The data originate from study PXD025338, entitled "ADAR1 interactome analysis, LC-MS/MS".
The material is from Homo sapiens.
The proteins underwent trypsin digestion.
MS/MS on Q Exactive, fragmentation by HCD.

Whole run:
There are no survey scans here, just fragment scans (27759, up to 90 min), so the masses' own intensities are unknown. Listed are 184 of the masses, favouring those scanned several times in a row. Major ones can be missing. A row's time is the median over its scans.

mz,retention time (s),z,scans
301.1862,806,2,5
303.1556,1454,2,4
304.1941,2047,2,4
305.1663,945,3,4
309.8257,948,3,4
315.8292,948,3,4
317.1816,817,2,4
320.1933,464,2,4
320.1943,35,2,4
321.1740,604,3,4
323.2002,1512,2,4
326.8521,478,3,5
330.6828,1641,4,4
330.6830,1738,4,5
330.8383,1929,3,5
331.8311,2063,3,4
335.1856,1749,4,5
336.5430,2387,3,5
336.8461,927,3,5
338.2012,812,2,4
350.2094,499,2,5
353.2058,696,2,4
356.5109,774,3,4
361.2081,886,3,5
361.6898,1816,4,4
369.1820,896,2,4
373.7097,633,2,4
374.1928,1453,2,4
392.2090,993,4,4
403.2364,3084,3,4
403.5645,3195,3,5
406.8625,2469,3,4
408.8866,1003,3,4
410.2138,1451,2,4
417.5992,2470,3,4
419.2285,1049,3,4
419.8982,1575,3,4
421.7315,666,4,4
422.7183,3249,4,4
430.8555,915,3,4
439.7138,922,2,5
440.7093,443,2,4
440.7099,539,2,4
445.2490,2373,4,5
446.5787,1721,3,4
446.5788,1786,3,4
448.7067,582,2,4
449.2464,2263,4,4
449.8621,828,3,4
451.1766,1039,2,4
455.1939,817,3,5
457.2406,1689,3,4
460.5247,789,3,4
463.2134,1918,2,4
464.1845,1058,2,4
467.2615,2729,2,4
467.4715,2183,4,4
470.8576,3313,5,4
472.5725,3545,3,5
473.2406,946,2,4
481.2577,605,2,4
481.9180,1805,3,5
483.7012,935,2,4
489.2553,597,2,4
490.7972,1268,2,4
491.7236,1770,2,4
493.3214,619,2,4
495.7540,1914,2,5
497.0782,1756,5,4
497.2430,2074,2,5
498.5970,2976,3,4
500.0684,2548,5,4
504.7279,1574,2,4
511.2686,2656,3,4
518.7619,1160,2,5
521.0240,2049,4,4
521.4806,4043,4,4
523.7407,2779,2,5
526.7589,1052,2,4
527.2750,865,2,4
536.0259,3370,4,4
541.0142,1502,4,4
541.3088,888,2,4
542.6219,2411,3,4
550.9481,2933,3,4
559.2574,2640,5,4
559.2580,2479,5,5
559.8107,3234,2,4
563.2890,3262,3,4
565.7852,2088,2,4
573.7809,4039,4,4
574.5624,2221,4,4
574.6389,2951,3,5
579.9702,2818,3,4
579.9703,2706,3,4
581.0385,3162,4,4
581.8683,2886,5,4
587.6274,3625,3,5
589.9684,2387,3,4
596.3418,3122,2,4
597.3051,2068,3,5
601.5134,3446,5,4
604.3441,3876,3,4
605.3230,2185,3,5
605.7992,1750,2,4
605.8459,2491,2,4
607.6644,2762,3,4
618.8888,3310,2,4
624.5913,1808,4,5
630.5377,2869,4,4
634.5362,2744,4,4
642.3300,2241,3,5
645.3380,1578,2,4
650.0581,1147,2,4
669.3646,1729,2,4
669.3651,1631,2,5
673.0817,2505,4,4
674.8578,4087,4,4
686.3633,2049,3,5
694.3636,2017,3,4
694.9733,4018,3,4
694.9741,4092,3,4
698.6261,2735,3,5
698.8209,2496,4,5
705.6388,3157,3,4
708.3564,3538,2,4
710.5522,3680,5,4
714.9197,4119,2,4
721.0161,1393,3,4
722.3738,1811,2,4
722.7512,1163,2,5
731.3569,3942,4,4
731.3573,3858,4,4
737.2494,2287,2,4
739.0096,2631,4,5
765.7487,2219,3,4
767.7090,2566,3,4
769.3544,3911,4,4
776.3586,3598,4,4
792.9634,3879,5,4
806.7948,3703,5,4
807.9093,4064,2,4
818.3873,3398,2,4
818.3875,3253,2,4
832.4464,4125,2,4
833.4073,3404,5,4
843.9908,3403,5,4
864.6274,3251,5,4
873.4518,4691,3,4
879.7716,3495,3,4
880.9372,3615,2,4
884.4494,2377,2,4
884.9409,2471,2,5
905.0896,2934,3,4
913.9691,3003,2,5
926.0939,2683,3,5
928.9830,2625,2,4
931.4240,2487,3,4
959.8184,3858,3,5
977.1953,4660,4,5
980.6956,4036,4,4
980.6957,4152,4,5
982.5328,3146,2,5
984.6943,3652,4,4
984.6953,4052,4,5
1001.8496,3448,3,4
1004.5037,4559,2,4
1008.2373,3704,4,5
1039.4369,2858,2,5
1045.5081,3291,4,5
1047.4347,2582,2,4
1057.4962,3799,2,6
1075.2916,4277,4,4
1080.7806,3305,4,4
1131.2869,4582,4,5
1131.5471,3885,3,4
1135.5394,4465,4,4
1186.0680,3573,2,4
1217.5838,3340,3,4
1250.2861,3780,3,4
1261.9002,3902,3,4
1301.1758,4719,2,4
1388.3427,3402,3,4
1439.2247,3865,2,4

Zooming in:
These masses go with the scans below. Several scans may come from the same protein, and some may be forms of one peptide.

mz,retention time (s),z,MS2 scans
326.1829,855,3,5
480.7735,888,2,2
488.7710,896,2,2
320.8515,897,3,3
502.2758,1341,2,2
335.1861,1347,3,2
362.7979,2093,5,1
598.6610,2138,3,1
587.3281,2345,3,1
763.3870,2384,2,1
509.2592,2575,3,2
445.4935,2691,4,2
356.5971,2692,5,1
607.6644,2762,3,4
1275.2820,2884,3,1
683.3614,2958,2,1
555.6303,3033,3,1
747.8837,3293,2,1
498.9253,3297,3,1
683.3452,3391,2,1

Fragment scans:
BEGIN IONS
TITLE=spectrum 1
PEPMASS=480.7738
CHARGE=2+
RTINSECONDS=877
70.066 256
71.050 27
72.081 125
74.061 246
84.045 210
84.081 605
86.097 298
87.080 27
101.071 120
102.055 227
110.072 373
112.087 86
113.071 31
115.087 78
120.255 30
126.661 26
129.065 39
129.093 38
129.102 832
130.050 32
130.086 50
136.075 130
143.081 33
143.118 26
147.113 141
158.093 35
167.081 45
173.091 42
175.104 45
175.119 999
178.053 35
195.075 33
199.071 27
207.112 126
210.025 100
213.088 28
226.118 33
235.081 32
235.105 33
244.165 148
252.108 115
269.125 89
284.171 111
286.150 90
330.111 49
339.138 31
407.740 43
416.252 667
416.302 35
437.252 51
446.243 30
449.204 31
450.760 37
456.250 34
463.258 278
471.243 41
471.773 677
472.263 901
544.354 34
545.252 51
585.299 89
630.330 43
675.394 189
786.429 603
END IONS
Leading candidate: ERMQIKR 90%
Protein: Double-stranded RNA-specific adenosine deaminase (ADAR, P55265)
Peaks accounted for: {"imm(E-H2O)": 84.045, "imm(K-NH3)": 84.081, "imm(L/I)": 86.097, "imm(Q)": 101.071, "a1": 102.055, "imm(R-NH3)": 112.087, "y1-NH3": 158.093, "y1": 175.119, "b2-NH3": 269.125, "b2": 286.150, "y6-NH3^2": 407.740, "y6^2": 416.252, "y3": 416.302, "precursor-H2O^2": 471.773, "precursor-NH3^2": 472.263, "y4": 544.354, "b4": 545.252, "y5": 675.394, "b6": 786.429}

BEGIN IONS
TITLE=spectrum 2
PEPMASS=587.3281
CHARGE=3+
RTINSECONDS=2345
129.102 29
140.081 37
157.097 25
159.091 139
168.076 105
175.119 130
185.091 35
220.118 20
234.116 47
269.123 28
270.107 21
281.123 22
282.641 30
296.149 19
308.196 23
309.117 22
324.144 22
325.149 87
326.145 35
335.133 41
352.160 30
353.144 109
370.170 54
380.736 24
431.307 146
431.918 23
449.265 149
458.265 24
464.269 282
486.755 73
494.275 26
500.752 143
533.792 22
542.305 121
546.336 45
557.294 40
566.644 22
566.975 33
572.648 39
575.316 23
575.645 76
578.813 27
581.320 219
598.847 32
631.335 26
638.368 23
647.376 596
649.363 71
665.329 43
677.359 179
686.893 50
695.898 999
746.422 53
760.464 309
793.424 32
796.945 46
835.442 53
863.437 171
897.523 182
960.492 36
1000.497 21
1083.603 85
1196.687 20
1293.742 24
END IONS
Leading candidate: QGT[-18.0106]TPPIWHLTDKKR 35%; else QGTT[-18.0106]PPIWHLTDKKR 10%
These differ only in where the modification sits.
Protein: Double-stranded RNA-specific adenosine deaminase (ADAR, P55265), if the peptide is right
Peaks accounted for, taking the likeliest candidate: {"int T[-18.0106]T-CO": 157.097, "imm(W)": 159.091, "b2-H2O": 168.076, "y1": 175.119, "int T[-18.0106]T": 185.091, "b3": 269.123, "int WH-CO": 296.149, "int PPI": 308.196, "int WH": 324.144, "b4-H2O": 352.160, "b4-NH3": 353.144, "b4": 370.170, "y6^2": 380.736, "y3": 431.307, "y7^2": 449.265, "int PPIW": 494.275, "b9^2": 500.752, "y8-NH3^2": 533.792, "y8^2": 542.305, "y4": 546.336, "b10^2": 557.294, "precursor-H2O^3": 581.320, "y9^2": 598.847, "int PPIWH": 631.335, "y10-H2O^2": 638.368, "y5": 647.376, "a7": 649.363, "b12^2": 665.329, "b7": 677.359, "y11-H2O^2": 686.893, "y11^2": 695.898, "y12^2": 746.422, "y6": 760.464, "b14^2": 793.424, "a8": 835.442, "b8": 863.437, "y7": 897.523, "b9": 1000.497, "y8": 1083.603, "y9": 1196.687, "y10": 1293.742}

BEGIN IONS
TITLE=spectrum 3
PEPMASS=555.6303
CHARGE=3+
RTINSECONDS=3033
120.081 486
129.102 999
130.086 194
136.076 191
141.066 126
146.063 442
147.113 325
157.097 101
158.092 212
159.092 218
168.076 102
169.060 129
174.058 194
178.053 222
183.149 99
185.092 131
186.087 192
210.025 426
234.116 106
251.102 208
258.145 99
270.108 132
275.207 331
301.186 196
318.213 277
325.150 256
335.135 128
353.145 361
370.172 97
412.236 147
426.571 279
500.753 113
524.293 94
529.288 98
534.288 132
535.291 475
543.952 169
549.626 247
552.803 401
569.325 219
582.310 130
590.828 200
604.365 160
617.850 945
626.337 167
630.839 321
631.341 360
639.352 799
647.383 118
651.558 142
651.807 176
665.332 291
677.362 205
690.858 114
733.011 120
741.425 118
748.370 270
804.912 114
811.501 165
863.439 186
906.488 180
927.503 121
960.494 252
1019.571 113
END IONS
Leading candidate: none found

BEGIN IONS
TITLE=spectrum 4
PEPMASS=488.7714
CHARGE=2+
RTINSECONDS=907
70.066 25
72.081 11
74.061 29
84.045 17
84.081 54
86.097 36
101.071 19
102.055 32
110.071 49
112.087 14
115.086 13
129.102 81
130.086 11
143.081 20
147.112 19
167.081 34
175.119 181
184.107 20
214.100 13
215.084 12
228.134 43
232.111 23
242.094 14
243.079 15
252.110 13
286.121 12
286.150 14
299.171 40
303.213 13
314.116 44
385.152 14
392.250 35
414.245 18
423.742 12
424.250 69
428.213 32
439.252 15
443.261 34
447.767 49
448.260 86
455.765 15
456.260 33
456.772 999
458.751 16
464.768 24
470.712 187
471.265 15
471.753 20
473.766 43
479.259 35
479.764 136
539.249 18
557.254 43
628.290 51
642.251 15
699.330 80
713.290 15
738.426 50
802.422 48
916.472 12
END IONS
Relative to scan 1, this peptide measures about 16.00 Da heavier. Shared peaks include that scan's b2 and y1. Shifted by that mass, divided by the ion's charge: that scan's b6 to 802.422, y6^2 to 424.250.
Leading candidate: ERM[+15.9949]QIKR 95%
Protein: Double-stranded RNA-specific adenosine deaminase (ADAR, P55265)
Peaks accounted for: {"imm(E-H2O)": 84.045, "imm(K-NH3)": 84.081, "imm(L/I)": 86.097, "imm(Q)": 101.071, "a1": 102.055, "imm(R-NH3)": 112.087, "y1": 175.119, "b2": 286.150, "y2": 303.213, "y6-CH4SO^2": 392.250, "y6^2": 424.250, "precursor-CH4SO^2": 456.772, "precursor-H2O^2": 479.764, "b6-CH4SO": 738.426, "b6": 802.422}

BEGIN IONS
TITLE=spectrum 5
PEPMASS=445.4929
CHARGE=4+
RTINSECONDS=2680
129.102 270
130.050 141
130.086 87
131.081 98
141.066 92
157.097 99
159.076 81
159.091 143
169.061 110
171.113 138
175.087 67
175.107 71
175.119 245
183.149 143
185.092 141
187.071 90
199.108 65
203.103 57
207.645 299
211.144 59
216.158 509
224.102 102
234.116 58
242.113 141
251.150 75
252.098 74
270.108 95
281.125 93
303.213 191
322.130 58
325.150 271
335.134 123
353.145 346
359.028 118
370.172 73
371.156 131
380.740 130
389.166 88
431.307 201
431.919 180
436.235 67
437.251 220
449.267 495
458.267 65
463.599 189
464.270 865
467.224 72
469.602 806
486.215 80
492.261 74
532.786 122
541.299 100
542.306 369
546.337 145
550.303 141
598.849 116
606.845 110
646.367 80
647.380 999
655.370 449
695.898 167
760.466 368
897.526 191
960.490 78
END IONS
Leading candidate: Q[+0.9840]GTTPPIWHLTDKKR 90%; else QGTTPPIWHLTDKKR via the M+1 peak 5%
The 1 Da shift has two readings: isotope or deamidation.
Protein: Double-stranded RNA-specific adenosine deaminase (ADAR, P55265)
Peaks accounted for, taking the likeliest candidate: {"a2": 159.076, "imm(W)": 159.091, "b2-H2O": 169.061, "int TP-CO": 171.113, "int TT-CO": 175.107, "y1": 175.119, "int PI-CO": 183.149, "int TT-H2O": 185.092, "b2": 187.071, "int TP": 199.108, "int TT": 203.103, "y3-NH3^2": 207.645, "int PI": 211.144, "y3^2": 216.158, "int HL": 251.150, "b3-H2O": 270.108, "y2": 303.213, "b4-H2O": 371.156, "y6^2": 380.740, "b4": 389.166, "y3": 431.307, "y10^3": 431.919, "y7^2": 449.267, "y11^3": 464.270, "int HLTD": 467.224, "b5": 486.215, "y8^2": 542.306, "y4": 546.337, "y9^2": 598.849, "y5": 647.380, "y11^2": 695.898, "y6": 760.466, "y7": 897.526}

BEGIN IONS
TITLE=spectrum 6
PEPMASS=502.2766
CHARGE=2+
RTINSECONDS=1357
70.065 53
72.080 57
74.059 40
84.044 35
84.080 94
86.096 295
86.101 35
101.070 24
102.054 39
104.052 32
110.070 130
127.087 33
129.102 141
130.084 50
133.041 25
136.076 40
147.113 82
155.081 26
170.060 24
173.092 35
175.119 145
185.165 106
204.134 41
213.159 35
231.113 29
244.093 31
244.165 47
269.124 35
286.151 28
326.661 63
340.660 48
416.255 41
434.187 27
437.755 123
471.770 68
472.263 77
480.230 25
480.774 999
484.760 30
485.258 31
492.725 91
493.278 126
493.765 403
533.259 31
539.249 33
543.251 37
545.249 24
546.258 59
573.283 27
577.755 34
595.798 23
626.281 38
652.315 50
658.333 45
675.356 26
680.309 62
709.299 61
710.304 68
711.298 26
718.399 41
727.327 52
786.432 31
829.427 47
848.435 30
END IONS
Relative to scan 1, this peptide measures about 43.01 Da heavier. Recurring here: that scan's b2, b4 and y1. Moved by the same mass, divided by the ion's charge: scan 1's b6 to 829.427, y5 to 718.399, y6^2 to 437.755.
Leading candidate: ERMQIK[+43.0058]R 70%
Protein: Double-stranded RNA-specific adenosine deaminase (ADAR, P55265), if the peptide is right
Peaks accounted for: {"imm(E-H2O)": 84.044, "imm(L/I)": 86.096, "imm(Q)": 101.070, "a1": 102.054, "imm(M)": 104.052, "y1": 175.119, "b2-NH3": 269.124, "b2": 286.151, "y6^2": 437.755, "precursor-NH3^2": 493.765, "b4": 545.249, "b5": 658.333, "y5": 718.399, "b6": 829.427}

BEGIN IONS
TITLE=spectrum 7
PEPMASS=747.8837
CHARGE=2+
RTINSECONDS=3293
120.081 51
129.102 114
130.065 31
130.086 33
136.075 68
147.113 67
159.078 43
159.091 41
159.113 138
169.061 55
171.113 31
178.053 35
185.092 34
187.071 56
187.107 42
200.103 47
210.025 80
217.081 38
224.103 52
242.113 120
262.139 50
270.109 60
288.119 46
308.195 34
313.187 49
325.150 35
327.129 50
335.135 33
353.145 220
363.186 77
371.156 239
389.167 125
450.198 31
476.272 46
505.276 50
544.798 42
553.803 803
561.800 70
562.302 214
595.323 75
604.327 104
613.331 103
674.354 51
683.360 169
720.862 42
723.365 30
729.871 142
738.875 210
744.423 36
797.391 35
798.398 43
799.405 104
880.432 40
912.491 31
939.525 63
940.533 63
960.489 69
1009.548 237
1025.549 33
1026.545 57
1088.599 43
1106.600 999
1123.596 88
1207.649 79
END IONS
Against scan 5, the neutral mass is about 284.19 Da lighter. The peaks in common include that scan's b2 and b4. Shifted by that mass: scan 5's y3 to 147.113 (y1 here), y4 to 262.139 (y2 here), y5 to 363.186 (y3 here), y6 to 476.272 (y4 here), y7 to 613.331 (y5 here).
Leading candidate: Q[+0.9840]GTTPPIWHLTDK 99%
Protein: Double-stranded RNA-specific adenosine deaminase (ADAR, P55265)
Peaks accounted for: {"y1-H2O": 129.102, "y1-NH3": 130.086, "y1": 147.113, "a2": 159.078, "imm(W)": 159.091, "b2-H2O": 169.061, "b2": 187.071, "int TD": 217.081, "y2": 262.139, "b3-H2O": 270.109, "b3": 288.119, "int PPI": 308.195, "y3": 363.186, "b4-H2O": 371.156, "b4": 389.167, "y4": 476.272, "y8^2": 505.276, "y9-H2O^2": 544.798, "y9^2": 553.803, "y5-H2O": 595.323, "y10^2": 604.327, "y5": 613.331, "y12-H2O^2": 674.354, "y12^2": 683.360, "precursor-H2O^2": 738.875, "int PPIWHL": 744.423, "y6": 799.405, "y7": 912.491, "y8": 1009.548, "y9-H2O": 1088.599, "y9": 1106.600, "y10": 1207.649}

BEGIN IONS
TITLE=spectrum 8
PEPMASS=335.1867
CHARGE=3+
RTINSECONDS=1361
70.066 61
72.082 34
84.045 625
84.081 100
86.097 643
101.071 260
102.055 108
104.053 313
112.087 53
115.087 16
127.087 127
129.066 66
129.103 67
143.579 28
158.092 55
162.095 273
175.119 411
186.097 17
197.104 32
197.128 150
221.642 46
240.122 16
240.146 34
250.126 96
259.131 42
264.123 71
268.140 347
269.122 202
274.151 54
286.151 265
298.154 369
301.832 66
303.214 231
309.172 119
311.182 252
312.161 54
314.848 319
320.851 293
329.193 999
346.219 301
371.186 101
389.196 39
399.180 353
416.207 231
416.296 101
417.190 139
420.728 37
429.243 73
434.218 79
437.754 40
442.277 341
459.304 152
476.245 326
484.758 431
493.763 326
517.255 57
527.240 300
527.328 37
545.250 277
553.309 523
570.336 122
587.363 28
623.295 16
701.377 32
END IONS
Compared with scan 1, this peptide measures about 43.01 Da heavier. Shared peaks include that scan's b2, b4 and y1. Shifted by that mass, divided by the ion's charge: that scan's y3 to 459.304, y4 to 587.363, y6^2 to 437.754.
Leading candidate: ERMQIK[+43.0058]R 90%
Protein: Double-stranded RNA-specific adenosine deaminase (ADAR, P55265)
Peaks accounted for: {"imm(E-H2O)": 84.045, "imm(L/I)": 86.097, "imm(Q)": 101.071, "a1": 102.055, "imm(M)": 104.053, "imm(R-NH3)": 112.087, "b2^2": 143.579, "y1-NH3": 158.092, "y1": 175.119, "y3-NH3^2": 221.642, "b4-H2O^2": 264.123, "b2-H2O": 268.140, "b2-NH3": 269.122, "b2": 286.151, "y2-NH3": 329.193, "y2": 346.219, "a3": 389.196, "b3-H2O": 399.180, "int RMQ": 416.207, "b3": 417.190, "y6-NH3^2": 429.243, "y6^2": 437.754, "y3-NH3": 442.277, "y3": 459.304, "a4": 517.255, "b4-H2O": 527.240, "b4": 545.250, "y4-NH3": 570.336, "y4": 587.363, "y5-NH3": 701.377}

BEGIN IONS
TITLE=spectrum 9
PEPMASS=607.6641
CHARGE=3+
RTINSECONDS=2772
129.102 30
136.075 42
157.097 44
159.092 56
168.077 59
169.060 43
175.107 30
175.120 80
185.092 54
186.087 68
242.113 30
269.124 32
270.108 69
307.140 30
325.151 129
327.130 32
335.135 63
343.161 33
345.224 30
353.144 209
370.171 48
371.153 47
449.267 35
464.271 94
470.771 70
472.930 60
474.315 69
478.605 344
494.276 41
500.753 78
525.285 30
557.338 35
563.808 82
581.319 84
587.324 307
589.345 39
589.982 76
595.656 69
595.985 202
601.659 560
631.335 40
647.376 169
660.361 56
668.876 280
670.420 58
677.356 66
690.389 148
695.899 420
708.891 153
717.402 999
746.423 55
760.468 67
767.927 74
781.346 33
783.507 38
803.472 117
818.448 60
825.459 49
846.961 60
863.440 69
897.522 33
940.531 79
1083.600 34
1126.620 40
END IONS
Leading candidate: QGTTPPIWHLTDK[+43.0058]KR 45%; else QGTTPPIWHLTDKK[+43.0058]R 45%
These differ only in where the modification sits.
Protein: Double-stranded RNA-specific adenosine deaminase (ADAR, P55265)
Peaks accounted for, taking the likeliest candidate: {"imm(W)": 159.092, "b2-H2O": 168.077, "b2-NH3": 169.060, "y1": 175.120, "b2": 186.087, "b3-H2O": 269.124, "b3-NH3": 270.108, "b4-H2O": 370.171, "b4-NH3": 371.153, "y7^2": 470.771, "y3": 474.315, "int PPIW": 494.276, "b9-H2O^2": 500.753, "y8^2": 563.808, "y4": 589.345, "precursor-H2O^3": 601.659, "int PPIWH": 631.335, "y10-NH3^2": 660.361, "y10^2": 668.876, "b7-H2O": 677.356, "y5": 690.389, "y11-NH3^2": 708.891, "y11^2": 717.402, "y12^2": 767.927, "y6": 803.472, "y13^2": 818.448, "y14^2": 846.961, "b8-H2O": 863.440, "y7": 940.531, "y8": 1126.620}

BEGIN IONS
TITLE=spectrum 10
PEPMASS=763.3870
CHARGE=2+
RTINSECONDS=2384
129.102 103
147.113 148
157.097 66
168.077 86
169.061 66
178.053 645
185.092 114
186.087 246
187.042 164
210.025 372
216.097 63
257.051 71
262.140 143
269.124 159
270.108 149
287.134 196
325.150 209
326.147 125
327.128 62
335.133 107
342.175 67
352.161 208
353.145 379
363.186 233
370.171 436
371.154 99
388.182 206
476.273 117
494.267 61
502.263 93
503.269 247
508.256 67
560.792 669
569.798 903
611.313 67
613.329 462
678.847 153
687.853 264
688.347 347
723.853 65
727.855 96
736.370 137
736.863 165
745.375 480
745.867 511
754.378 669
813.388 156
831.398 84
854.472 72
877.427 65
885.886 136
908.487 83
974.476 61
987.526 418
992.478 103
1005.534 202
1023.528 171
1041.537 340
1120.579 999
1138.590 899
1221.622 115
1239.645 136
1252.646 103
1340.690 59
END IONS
Against scan 7, this peptide measures about 31.01 Da heavier. Recurring here: scan 7's y1, y2, y3, y4 and y5.
Leading candidate: QGTTPPIW[+31.9898]HLTDK 90%
Protein: Double-stranded RNA-specific adenosine deaminase (ADAR, P55265)
Peaks accounted for: {"y1-H2O": 129.102, "y1": 147.113, "b2-H2O": 168.077, "b2-NH3": 169.061, "b2": 186.087, "y2": 262.140, "b3-H2O": 269.124, "b3-NH3": 270.108, "b3": 287.134, "y3": 363.186, "b4-H2O": 370.171, "b4-NH3": 371.154, "b4": 388.182, "y4": 476.273, "y9-H2O^2": 560.792, "y9^2": 569.798, "y10-H2O^2": 611.313, "y5": 613.329, "precursor-H2O^2": 754.378, "y6-H2O": 813.388, "y6": 831.398, "y8-H2O": 1023.528, "y8": 1041.537, "y9-H2O": 1120.579, "y9": 1138.590, "y10-H2O": 1221.622, "y10": 1239.645, "y11": 1340.690}

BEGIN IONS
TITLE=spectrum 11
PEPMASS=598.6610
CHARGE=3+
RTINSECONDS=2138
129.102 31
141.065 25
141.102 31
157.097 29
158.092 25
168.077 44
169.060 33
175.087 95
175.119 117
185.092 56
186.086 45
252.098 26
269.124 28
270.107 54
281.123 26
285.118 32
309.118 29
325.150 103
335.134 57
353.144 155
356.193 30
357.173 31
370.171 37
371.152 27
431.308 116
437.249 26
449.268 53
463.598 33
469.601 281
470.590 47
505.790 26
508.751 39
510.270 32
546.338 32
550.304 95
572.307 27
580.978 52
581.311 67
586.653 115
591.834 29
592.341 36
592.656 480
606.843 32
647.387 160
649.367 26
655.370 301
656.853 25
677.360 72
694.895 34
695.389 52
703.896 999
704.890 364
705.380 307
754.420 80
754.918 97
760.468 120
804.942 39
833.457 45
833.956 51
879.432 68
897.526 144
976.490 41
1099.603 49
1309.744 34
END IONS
Relative to scan 5, the neutral mass is about 15.02 Da heavier. Recurring here: that scan's y1, y3, y4, y5, y6, y7 and y7^2.
Leading candidate: QGTTPPIW[+15.9949]HLTDKKR 90%
Protein: Double-stranded RNA-specific adenosine deaminase (ADAR, P55265)
Peaks accounted for: {"a2": 158.092, "b2-H2O": 168.077, "b2-NH3": 169.060, "y1": 175.119, "b2": 186.086, "b3-H2O": 269.124, "b3-NH3": 270.107, "b4-H2O": 370.171, "b4-NH3": 371.152, "y3": 431.308, "y7^2": 449.268, "b9-H2O^2": 508.751, "int PPIW[+15.9949]": 510.270, "y4": 546.338, "y8^2": 550.304, "precursor-H2O^3": 592.656, "y9^2": 606.843, "y5": 647.387, "y10^2": 655.370, "b7-H2O": 677.360, "y11-H2O^2": 694.895, "y11-NH3^2": 695.389, "y11^2": 703.896, "y12^2": 754.420, "y12^2 iso1": 754.918, "y6": 760.468, "y13^2": 804.942, "y14^2": 833.457, "y14^2 iso1": 833.956, "b8-H2O": 879.432, "y7": 897.526, "y8": 1099.603, "y10": 1309.744}

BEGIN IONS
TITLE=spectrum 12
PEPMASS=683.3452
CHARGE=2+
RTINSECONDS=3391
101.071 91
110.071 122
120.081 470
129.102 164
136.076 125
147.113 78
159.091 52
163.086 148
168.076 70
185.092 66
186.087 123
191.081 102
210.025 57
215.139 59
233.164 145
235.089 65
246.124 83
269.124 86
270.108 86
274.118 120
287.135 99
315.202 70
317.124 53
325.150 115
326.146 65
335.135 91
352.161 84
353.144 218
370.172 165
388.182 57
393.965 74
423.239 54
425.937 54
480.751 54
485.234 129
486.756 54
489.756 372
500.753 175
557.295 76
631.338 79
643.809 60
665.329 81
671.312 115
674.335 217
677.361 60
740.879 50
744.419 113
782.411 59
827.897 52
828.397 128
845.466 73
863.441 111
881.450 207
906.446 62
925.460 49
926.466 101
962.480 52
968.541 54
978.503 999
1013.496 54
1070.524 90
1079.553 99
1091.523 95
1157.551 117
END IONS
Against scan 10, this peptide measures about 160.08 Da lighter. Recurring here: scan 10's b2, b3 and b4. Moved by the same mass, divided by the ion's charge: scan 10's y6 to 671.312 (y5 here), y9 to 978.503 (y8 here), y9^2 to 489.756 (y8^2 here), y10 to 1079.553 (y9 here).
Leading candidate: QGTTPPIWHLTD 99%
Protein: Double-stranded RNA-specific adenosine deaminase (ADAR, P55265)
Peaks accounted for: {"a1": 101.071, "imm(H)": 110.071, "imm(W)": 159.091, "b2-H2O": 168.076, "b2": 186.087, "int LT": 215.139, "y2": 235.089, "b3-H2O": 269.124, "b3-NH3": 270.108, "b3": 287.135, "b4-H2O": 370.172, "b4": 388.182, "y8-H2O^2": 480.751, "b5": 485.234, "y8^2": 489.756, "b9-H2O^2": 500.753, "b10-H2O^2": 557.295, "int PPIWH": 631.338, "y5": 671.312, "precursor-H2O^2": 674.335, "b7-H2O": 677.361, "int PPIWHL": 744.419, "b8-H2O": 863.441, "b8": 881.450, "y8": 978.503, "y9": 1079.553}

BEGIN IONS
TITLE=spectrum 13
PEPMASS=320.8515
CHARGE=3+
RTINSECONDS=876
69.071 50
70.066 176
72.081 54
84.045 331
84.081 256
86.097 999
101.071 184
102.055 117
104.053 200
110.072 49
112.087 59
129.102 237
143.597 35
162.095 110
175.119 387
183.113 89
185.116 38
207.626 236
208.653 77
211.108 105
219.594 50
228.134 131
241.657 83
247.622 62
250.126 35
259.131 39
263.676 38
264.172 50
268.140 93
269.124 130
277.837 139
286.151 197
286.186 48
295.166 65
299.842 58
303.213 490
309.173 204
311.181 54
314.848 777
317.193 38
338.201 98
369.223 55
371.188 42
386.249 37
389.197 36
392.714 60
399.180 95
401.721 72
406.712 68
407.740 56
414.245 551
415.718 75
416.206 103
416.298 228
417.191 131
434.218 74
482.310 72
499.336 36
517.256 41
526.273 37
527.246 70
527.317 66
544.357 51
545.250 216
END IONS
The same neutral mass as scan 1, at another charge and at about the same time. The peaks in common include that scan's b2, b4, y1, y3 and y4.
Leading candidate: ERMQIKR 99%
Protein: Double-stranded RNA-specific adenosine deaminase (ADAR, P55265)
Peaks accounted for: {"imm(E-H2O)": 84.045, "imm(K-NH3)": 84.081, "imm(L/I)": 86.097, "imm(Q)": 101.071, "a1": 102.055, "imm(M)": 104.053, "imm(R-NH3)": 112.087, "y2-NH3^2": 143.597, "y1": 175.119, "y3^2": 208.653, "b2-H2O": 268.140, "b2-NH3": 269.124, "y6^3": 277.837, "b2": 286.151, "y2-NH3": 286.186, "y2": 303.213, "precursor-H2O^3": 314.848, "y5^2": 338.201, "a3": 389.197, "b3-H2O": 399.180, "y6-NH3^2": 407.740, "int RMQ": 416.206, "y3": 416.298, "b3": 417.191, "a4": 517.256, "y4": 544.357, "b4": 545.250}

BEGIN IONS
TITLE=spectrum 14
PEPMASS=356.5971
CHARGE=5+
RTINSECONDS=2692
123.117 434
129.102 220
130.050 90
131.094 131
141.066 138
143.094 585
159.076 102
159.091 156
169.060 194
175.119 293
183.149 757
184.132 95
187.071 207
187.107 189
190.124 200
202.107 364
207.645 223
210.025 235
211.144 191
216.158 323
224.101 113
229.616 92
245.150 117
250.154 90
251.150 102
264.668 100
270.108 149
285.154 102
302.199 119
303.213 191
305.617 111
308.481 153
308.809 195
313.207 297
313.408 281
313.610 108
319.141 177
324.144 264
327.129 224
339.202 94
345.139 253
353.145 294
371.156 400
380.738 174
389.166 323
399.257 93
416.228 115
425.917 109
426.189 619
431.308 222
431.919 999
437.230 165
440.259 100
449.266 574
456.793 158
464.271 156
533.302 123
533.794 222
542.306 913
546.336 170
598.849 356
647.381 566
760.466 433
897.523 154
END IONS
The same neutral mass as scan 5, at another charge and at about the same time. Recurring here: that scan's y6, y6^2, y7, y7^2, y8^2, y9^2, y10^3 and y11^3.
Leading candidate: Q[+0.9840]GTTPPIWHLTDKKR 98%
Protein: Double-stranded RNA-specific adenosine deaminase (ADAR, P55265)
Peaks accounted for: {"a2": 159.076, "imm(W)": 159.091, "b2-H2O": 169.060, "y1": 175.119, "int PI-CO": 183.149, "b2": 187.071, "y3-NH3^2": 207.645, "int PI": 211.144, "y3^2": 216.158, "int HL": 251.150, "y4-H2O^2": 264.668, "b3-H2O": 270.108, "y2": 303.213, "int WH": 324.144, "b4-H2O": 371.156, "y6^2": 380.738, "b4": 389.166, "y3": 431.308, "y10^3": 431.919, "int IWH": 437.230, "y7-H2O^2": 440.259, "y7^2": 449.266, "y11^3": 464.271, "y8-H2O^2": 533.302, "y8-NH3^2": 533.794, "y8^2": 542.306, "y4": 546.336, "y9^2": 598.849, "y5": 647.381, "y6": 760.466, "y7": 897.523}

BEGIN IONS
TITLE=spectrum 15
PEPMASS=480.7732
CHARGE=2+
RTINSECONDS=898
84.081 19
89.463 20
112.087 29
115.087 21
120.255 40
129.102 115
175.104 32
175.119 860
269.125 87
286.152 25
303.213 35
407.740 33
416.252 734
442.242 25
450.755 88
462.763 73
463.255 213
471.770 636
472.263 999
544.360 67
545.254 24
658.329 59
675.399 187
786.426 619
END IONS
Same neutral mass as scan 13, in a different charge state and at about the same time. Shared peaks include that scan's b2, b4, y1, y2 and y4.
Leading candidate: ERMQIKR 99%
Protein: Double-stranded RNA-specific adenosine deaminase (ADAR, P55265)
Peaks accounted for: {"imm(K-NH3)": 84.081, "imm(R-NH3)": 112.087, "y1": 175.119, "b2-NH3": 269.125, "b2": 286.152, "y2": 303.213, "y6-NH3^2": 407.740, "y6^2": 416.252, "precursor-H2O^2": 471.770, "precursor-NH3^2": 472.263, "y4": 544.360, "b4": 545.254, "b5": 658.329, "y5": 675.399, "b6": 786.426}

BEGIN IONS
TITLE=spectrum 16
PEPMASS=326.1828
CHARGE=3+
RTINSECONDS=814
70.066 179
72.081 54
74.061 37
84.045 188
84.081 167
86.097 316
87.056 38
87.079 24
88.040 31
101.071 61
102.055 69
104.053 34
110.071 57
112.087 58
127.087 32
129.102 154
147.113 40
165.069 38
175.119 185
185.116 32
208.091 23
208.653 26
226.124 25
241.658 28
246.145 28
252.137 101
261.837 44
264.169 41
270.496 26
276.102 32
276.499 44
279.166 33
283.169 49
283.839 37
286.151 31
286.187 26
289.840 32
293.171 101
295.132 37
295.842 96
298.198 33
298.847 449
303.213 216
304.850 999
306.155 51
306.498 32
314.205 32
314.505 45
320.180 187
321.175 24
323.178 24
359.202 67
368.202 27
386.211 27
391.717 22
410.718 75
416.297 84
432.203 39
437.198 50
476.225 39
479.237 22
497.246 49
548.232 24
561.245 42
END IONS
Same neutral mass as scan 4, in a different charge state, but 2 min earlier. The peaks in common include scan 4's b2, y1 and y2.
Leading candidate: ERM[+15.9949]QIKR 95%
Protein: Double-stranded RNA-specific adenosine deaminase (ADAR, P55265)
Peaks accounted for: {"imm(E-H2O)": 84.045, "imm(K-NH3)": 84.081, "imm(L/I)": 86.097, "imm(Q)": 101.071, "a1": 102.055, "imm(M)": 104.053, "imm(R-NH3)": 112.087, "y1": 175.119, "b3-H2O^2": 208.091, "y3^2": 208.653, "y4-NH3^2": 264.169, "y6^3": 283.169, "b2": 286.151, "y2-NH3": 286.187, "y2": 303.213, "precursor-CH4SO^3": 304.850, "precursor-H2O^3": 320.180, "y3": 416.297, "int RM[+15.9949]Q": 432.203, "b4-CH4SO": 497.246, "b4": 561.245}

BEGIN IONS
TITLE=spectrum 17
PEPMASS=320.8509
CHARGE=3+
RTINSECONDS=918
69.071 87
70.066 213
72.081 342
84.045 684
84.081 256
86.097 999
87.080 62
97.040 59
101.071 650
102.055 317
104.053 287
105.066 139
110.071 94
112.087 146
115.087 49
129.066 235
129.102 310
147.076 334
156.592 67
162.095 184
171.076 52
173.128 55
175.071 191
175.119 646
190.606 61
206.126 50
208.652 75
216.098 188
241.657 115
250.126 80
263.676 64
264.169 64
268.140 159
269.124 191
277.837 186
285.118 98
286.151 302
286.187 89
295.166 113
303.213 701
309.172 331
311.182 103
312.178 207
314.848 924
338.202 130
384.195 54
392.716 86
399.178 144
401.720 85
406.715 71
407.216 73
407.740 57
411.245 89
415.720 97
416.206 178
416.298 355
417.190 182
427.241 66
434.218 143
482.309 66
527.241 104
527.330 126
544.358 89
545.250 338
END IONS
The same neutral mass as scan 15, at another charge and at about the same time. Shared peaks include scan 15's b2, b4, y1, y2 and y4.
Leading candidate: ERMQIKR 99%
Protein: Double-stranded RNA-specific adenosine deaminase (ADAR, P55265)
Peaks accounted for: {"imm(E-H2O)": 84.045, "imm(K-NH3)": 84.081, "imm(L/I)": 86.097, "imm(Q)": 101.071, "a1": 102.055, "imm(M)": 104.053, "imm(R-NH3)": 112.087, "y1": 175.119, "y3^2": 208.652, "y4-NH3^2": 264.169, "b2-H2O": 268.140, "b2-NH3": 269.124, "y6^3": 277.837, "b2": 286.151, "y2-NH3": 286.187, "y2": 303.213, "precursor-H2O^3": 314.848, "y5^2": 338.202, "b3-H2O": 399.178, "y6-NH3^2": 407.740, "int RMQ": 416.206, "y3": 416.298, "b3": 417.190, "b4-H2O": 527.241, "y4-NH3": 527.330, "y4": 544.358, "b4": 545.250}

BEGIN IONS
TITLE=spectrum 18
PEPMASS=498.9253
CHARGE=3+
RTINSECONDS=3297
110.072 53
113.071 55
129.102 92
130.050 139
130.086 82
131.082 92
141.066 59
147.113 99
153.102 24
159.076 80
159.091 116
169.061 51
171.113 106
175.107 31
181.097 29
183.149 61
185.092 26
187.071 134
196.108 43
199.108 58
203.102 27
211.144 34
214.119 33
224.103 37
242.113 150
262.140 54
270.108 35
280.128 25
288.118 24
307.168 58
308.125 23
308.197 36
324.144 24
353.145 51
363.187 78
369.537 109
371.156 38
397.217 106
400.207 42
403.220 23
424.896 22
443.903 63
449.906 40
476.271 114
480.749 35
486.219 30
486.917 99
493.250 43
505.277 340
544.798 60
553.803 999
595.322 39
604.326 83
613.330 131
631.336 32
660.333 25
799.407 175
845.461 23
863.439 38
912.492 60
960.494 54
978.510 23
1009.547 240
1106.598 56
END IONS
Same neutral mass as scan 7, in a different charge state and at about the same time. Recurring here: that scan's y5, y6, y7, y8, y8^2, y9, y9^2 and y10^2.
Leading candidate: Q[+0.9840]GTTPPIWHLTDK 99%
Protein: Double-stranded RNA-specific adenosine deaminase (ADAR, P55265)
Peaks accounted for: {"imm(H)": 110.072, "y1-H2O": 129.102, "y1-NH3": 130.086, "y1": 147.113, "a2": 159.076, "imm(W)": 159.091, "b2-H2O": 169.061, "int TP-CO": 171.113, "int TT-CO": 175.107, "int TP-H2O": 181.097, "int PI-CO": 183.149, "int TT-H2O": 185.092, "b2": 187.071, "int TP": 199.108, "int TT": 203.102, "int PI": 211.144, "y2": 262.140, "b3-H2O": 270.108, "b3": 288.118, "y5^2": 307.168, "int PPI": 308.197, "int WH": 324.144, "y3": 363.187, "b4-H2O": 371.156, "y6^2": 400.207, "y10^3": 403.220, "y4": 476.271, "b5": 486.219, "precursor-NH3^3": 493.250, "y8^2": 505.277, "y9-H2O^2": 544.798, "y9^2": 553.803, "y5-H2O": 595.322, "y10^2": 604.326, "y5": 613.330, "int PPIWH": 631.336, "y6": 799.407, "y7": 912.492, "y8": 1009.547, "y9": 1106.598}

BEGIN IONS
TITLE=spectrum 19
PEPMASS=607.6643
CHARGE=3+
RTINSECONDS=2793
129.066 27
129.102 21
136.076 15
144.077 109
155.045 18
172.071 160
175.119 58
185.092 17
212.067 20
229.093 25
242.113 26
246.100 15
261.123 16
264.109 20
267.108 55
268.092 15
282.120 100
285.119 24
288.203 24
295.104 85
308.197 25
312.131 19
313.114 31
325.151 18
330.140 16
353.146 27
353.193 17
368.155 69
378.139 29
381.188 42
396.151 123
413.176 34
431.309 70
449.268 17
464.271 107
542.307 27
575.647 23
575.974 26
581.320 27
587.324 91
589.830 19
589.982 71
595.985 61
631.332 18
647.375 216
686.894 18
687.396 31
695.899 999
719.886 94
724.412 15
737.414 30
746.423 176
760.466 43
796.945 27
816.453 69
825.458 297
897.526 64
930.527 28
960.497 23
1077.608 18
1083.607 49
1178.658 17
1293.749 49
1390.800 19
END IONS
Compared with scan 11, the neutral mass is about 27.01 Da heavier. Shared peaks include that scan's y1, y3, y5, y6, y7 and y7^2.
Leading candidate: [+43.0058]-QGTTPPIWHLTDKKR 75%
Protein: Double-stranded RNA-specific adenosine deaminase (ADAR, P55265), if the peptide is right
Peaks accounted for: {"a1": 144.077, "b1": 172.071, "y1": 175.119, "b2-NH3": 212.067, "b2": 229.093, "int PPI": 308.197, "b3-H2O": 312.131, "b3-NH3": 313.114, "b3": 330.140, "b4-H2O": 413.176, "y3": 431.309, "y7^2": 449.268, "y8^2": 542.307, "int PPIWH": 631.332, "y5": 647.375, "y11-H2O^2": 686.894, "y11-NH3^2": 687.396, "y11^2": 695.899, "y12-H2O^2": 737.414, "y12^2": 746.423, "y6": 760.466, "y13^2": 796.945, "y14-H2O^2": 816.453, "y14^2": 825.458, "y7": 897.526, "y8": 1083.607, "y10": 1293.749, "y11": 1390.800}

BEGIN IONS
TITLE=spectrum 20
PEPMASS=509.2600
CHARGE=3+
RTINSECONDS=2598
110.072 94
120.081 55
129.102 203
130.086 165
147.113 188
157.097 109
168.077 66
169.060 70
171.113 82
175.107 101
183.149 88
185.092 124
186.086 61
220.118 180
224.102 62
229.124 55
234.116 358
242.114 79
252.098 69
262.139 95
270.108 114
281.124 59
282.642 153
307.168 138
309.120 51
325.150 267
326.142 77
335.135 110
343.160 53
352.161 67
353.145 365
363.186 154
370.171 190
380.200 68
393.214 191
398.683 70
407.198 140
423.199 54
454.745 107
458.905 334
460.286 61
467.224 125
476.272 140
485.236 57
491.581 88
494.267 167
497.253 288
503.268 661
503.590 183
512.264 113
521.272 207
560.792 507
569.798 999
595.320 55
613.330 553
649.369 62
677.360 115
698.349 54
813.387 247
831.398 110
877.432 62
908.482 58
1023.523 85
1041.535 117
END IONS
Same neutral mass as scan 10, at another charge, but 4 min later. Recurring here: that scan's y1, y2, y3, y4, y5, y6, y8 and y9^2.
Leading candidate: QGTTPPIW[+31.9898]HLTDK 90%
Protein: Double-stranded RNA-specific adenosine deaminase (ADAR, P55265)
Peaks accounted for: {"imm(H)": 110.072, "y1-H2O": 129.102, "y1-NH3": 130.086, "y1": 147.113, "b2-H2O": 168.077, "b2-NH3": 169.060, "b2": 186.086, "y2": 262.139, "b3-NH3": 270.108, "y5^2": 307.168, "y3": 363.186, "b4-H2O": 370.171, "y6-H2O^2": 407.198, "b5-H2O": 467.224, "y4": 476.272, "b5": 485.236, "y8-H2O^2": 512.264, "y8^2": 521.272, "y9-H2O^2": 560.792, "y9^2": 569.798, "y5-H2O": 595.320, "y5": 613.330, "b7-H2O": 677.360, "y6-H2O": 813.387, "y6": 831.398, "y8-H2O": 1023.523, "y8": 1041.535}

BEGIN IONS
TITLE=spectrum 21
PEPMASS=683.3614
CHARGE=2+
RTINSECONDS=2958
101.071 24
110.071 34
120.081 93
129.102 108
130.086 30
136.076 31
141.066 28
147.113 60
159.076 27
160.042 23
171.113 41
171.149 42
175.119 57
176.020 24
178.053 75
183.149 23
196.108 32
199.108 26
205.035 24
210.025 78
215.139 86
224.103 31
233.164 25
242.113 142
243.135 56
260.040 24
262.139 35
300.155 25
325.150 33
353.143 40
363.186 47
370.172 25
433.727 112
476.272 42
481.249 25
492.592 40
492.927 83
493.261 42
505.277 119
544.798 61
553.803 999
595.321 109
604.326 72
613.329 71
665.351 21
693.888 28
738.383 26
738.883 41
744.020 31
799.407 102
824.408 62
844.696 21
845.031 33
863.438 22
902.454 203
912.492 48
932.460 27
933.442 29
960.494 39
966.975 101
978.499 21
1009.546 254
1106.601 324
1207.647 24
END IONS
Relative to scan 7, this peptide measures about 129.04 Da lighter. Shared peaks include that scan's y6, y7, y8, y8^2, y9, y9^2, y10 and y10^2. Moved by the same mass: scan 7's b3 to 159.076 (b2 here).
Leading candidate: GTTPPIWHLTDK 99%
Protein: Double-stranded RNA-specific adenosine deaminase (ADAR, P55265)
Peaks accounted for: {"imm(H)": 110.071, "y1-H2O": 129.102, "y1-NH3": 130.086, "b2-H2O": 141.066, "y1": 147.113, "b2": 159.076, "int TP-CO": 171.113, "int TP": 199.108, "int LT": 215.139, "b3-H2O": 242.113, "y2": 262.139, "int TTP": 300.155, "y3": 363.186, "y4": 476.272, "b9-H2O^2": 493.261, "y8^2": 505.277, "y9-H2O^2": 544.798, "y9^2": 553.803, "y5-H2O": 595.321, "y10^2": 604.326, "y5": 613.329, "y6": 799.407, "y7": 912.492, "y8": 1009.546, "y9": 1106.601, "y10": 1207.647}

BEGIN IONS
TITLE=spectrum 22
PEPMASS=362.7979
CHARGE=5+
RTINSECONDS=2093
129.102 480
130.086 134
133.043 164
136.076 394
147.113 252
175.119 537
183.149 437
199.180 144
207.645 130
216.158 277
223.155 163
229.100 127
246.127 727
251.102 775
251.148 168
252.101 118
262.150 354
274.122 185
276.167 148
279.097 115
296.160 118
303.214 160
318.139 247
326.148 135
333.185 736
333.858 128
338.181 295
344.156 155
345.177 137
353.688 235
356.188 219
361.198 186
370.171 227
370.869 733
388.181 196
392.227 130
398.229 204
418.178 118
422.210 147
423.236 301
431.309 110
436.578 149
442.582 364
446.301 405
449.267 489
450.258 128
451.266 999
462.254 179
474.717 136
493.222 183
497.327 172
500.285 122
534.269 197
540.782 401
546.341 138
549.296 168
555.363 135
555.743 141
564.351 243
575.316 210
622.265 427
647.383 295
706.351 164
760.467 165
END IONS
Compared with scan 10, this peptide measures about 284.19 Da heavier. Recurring here: that scan's b4. Moved by the same mass: scan 10's y1 to 431.309 (y3 here), y2 to 546.341 (y4 here), y3 to 647.383 (y5 here), y4 to 760.467 (y6 here).
Leading candidate: QGTTPPIW[+31.9898]HLTDKKR 85%
Protein: Double-stranded RNA-specific adenosine deaminase (ADAR, P55265)
Peaks accounted for: {"y1": 175.119, "y3-NH3^2": 207.645, "y3^2": 216.158, "y2": 303.214, "b4-H2O": 370.171, "b4": 388.181, "y3": 431.309, "y10^3": 442.582, "y7^2": 449.267, "y4": 546.341, "y8-H2O^2": 549.296, "y5": 647.383, "y6": 760.467}

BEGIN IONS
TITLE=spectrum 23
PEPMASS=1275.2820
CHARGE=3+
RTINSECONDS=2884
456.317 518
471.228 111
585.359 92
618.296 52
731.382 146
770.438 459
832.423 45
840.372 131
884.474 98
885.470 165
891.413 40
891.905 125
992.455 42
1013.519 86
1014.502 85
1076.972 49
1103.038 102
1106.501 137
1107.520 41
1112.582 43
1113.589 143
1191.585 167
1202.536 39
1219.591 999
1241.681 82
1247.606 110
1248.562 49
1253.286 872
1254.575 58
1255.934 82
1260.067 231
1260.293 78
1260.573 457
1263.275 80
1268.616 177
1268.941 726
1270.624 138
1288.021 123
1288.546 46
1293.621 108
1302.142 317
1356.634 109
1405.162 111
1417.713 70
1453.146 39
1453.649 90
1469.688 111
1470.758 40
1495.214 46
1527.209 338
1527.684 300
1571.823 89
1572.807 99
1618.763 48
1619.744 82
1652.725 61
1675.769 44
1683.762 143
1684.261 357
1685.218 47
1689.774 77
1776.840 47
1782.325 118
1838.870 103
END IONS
Leading candidate: RNAEFLTC[+57.0215]NIPTSNASNNM[+15.9949]VTTEKVEN[+0.9840]GQEPVIK via the M+1 peak 90%
Protein: Double-stranded RNA-specific adenosine deaminase (ADAR, P55265)
Peaks accounted for: {"y4": 456.317, "b4": 471.228, "y5": 585.359, "b5": 618.296, "b6": 731.382, "y7": 770.438, "b7": 832.423, "y8": 885.470, "b8": 992.455, "y9": 1014.502, "y20^2": 1103.038, "b9": 1106.501, "y10": 1113.589, "a10": 1191.585, "b10": 1219.591, "y11": 1241.681, "precursor-H2O^3": 1268.941, "y24-H2O^2": 1293.621, "b25^2": 1405.162, "b12": 1417.713, "b26^2": 1469.688, "b27^2": 1527.209, "y14": 1572.807, "b14": 1618.763, "b29^2": 1619.744, "b30-NH3^2": 1675.769, "b30^2": 1684.261, "b15": 1689.774, "b16": 1776.840, "b32^2": 1782.325, "b33^2": 1838.870}

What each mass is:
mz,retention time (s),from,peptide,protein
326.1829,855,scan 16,ERM[+15.9949]QIKR,ADAR
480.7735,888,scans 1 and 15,ERMQIKR,ADAR
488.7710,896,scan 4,ERM[+15.9949]QIKR,ADAR
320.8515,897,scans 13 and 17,ERMQIKR,ADAR
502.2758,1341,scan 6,ERMQIK[+43.0058]R (uncertain),"ADAR, if the peptide is right"
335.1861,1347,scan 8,ERMQIK[+43.0058]R,ADAR
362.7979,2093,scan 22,QGTTPPIW[+31.9898]HLTDKKR,ADAR
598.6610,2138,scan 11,QGTTPPIW[+15.9949]HLTDKKR,ADAR
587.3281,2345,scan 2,QGT[-18.0106]TPPIWHLTDKKR (only a guess),"ADAR, if the peptide is right"
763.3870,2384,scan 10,QGTTPPIW[+31.9898]HLTDK,ADAR
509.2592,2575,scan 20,QGTTPPIW[+31.9898]HLTDK,ADAR
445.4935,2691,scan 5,Q[+0.9840]GTTPPIWHLTDKKR,ADAR
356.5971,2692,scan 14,Q[+0.9840]GTTPPIWHLTDKKR,ADAR
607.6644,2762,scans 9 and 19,[+43.0058]-QGTTPPIWHLTDKKR (uncertain),"ADAR, if the peptide is right"
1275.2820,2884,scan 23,RNAEFLTC[+57.0215]NIPTSNASNNM[+15.9949]VTTEKVEN[+0.9840]GQEPVIK via the M+1 peak,ADAR
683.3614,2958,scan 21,GTTPPIWHLTDK,ADAR
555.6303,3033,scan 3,unknown,-
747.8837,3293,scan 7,Q[+0.9840]GTTPPIWHLTDK,ADAR
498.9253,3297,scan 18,Q[+0.9840]GTTPPIWHLTDK,ADAR
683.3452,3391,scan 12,QGTTPPIWHLTD,ADAR

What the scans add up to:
- Scans 1, 4, 5, 7, 8, 9, 10, 11, 12, 13, 14, 15, 16, 17, 18, 20, 21, 22 and 23: 6 peptides of Double-stranded RNA-specific adenosine deaminase (ADAR, P55265). These scans cover residues 346-367 and 385-418 of its 1226 residues. Scans 2, 6 and 19 may belong here too.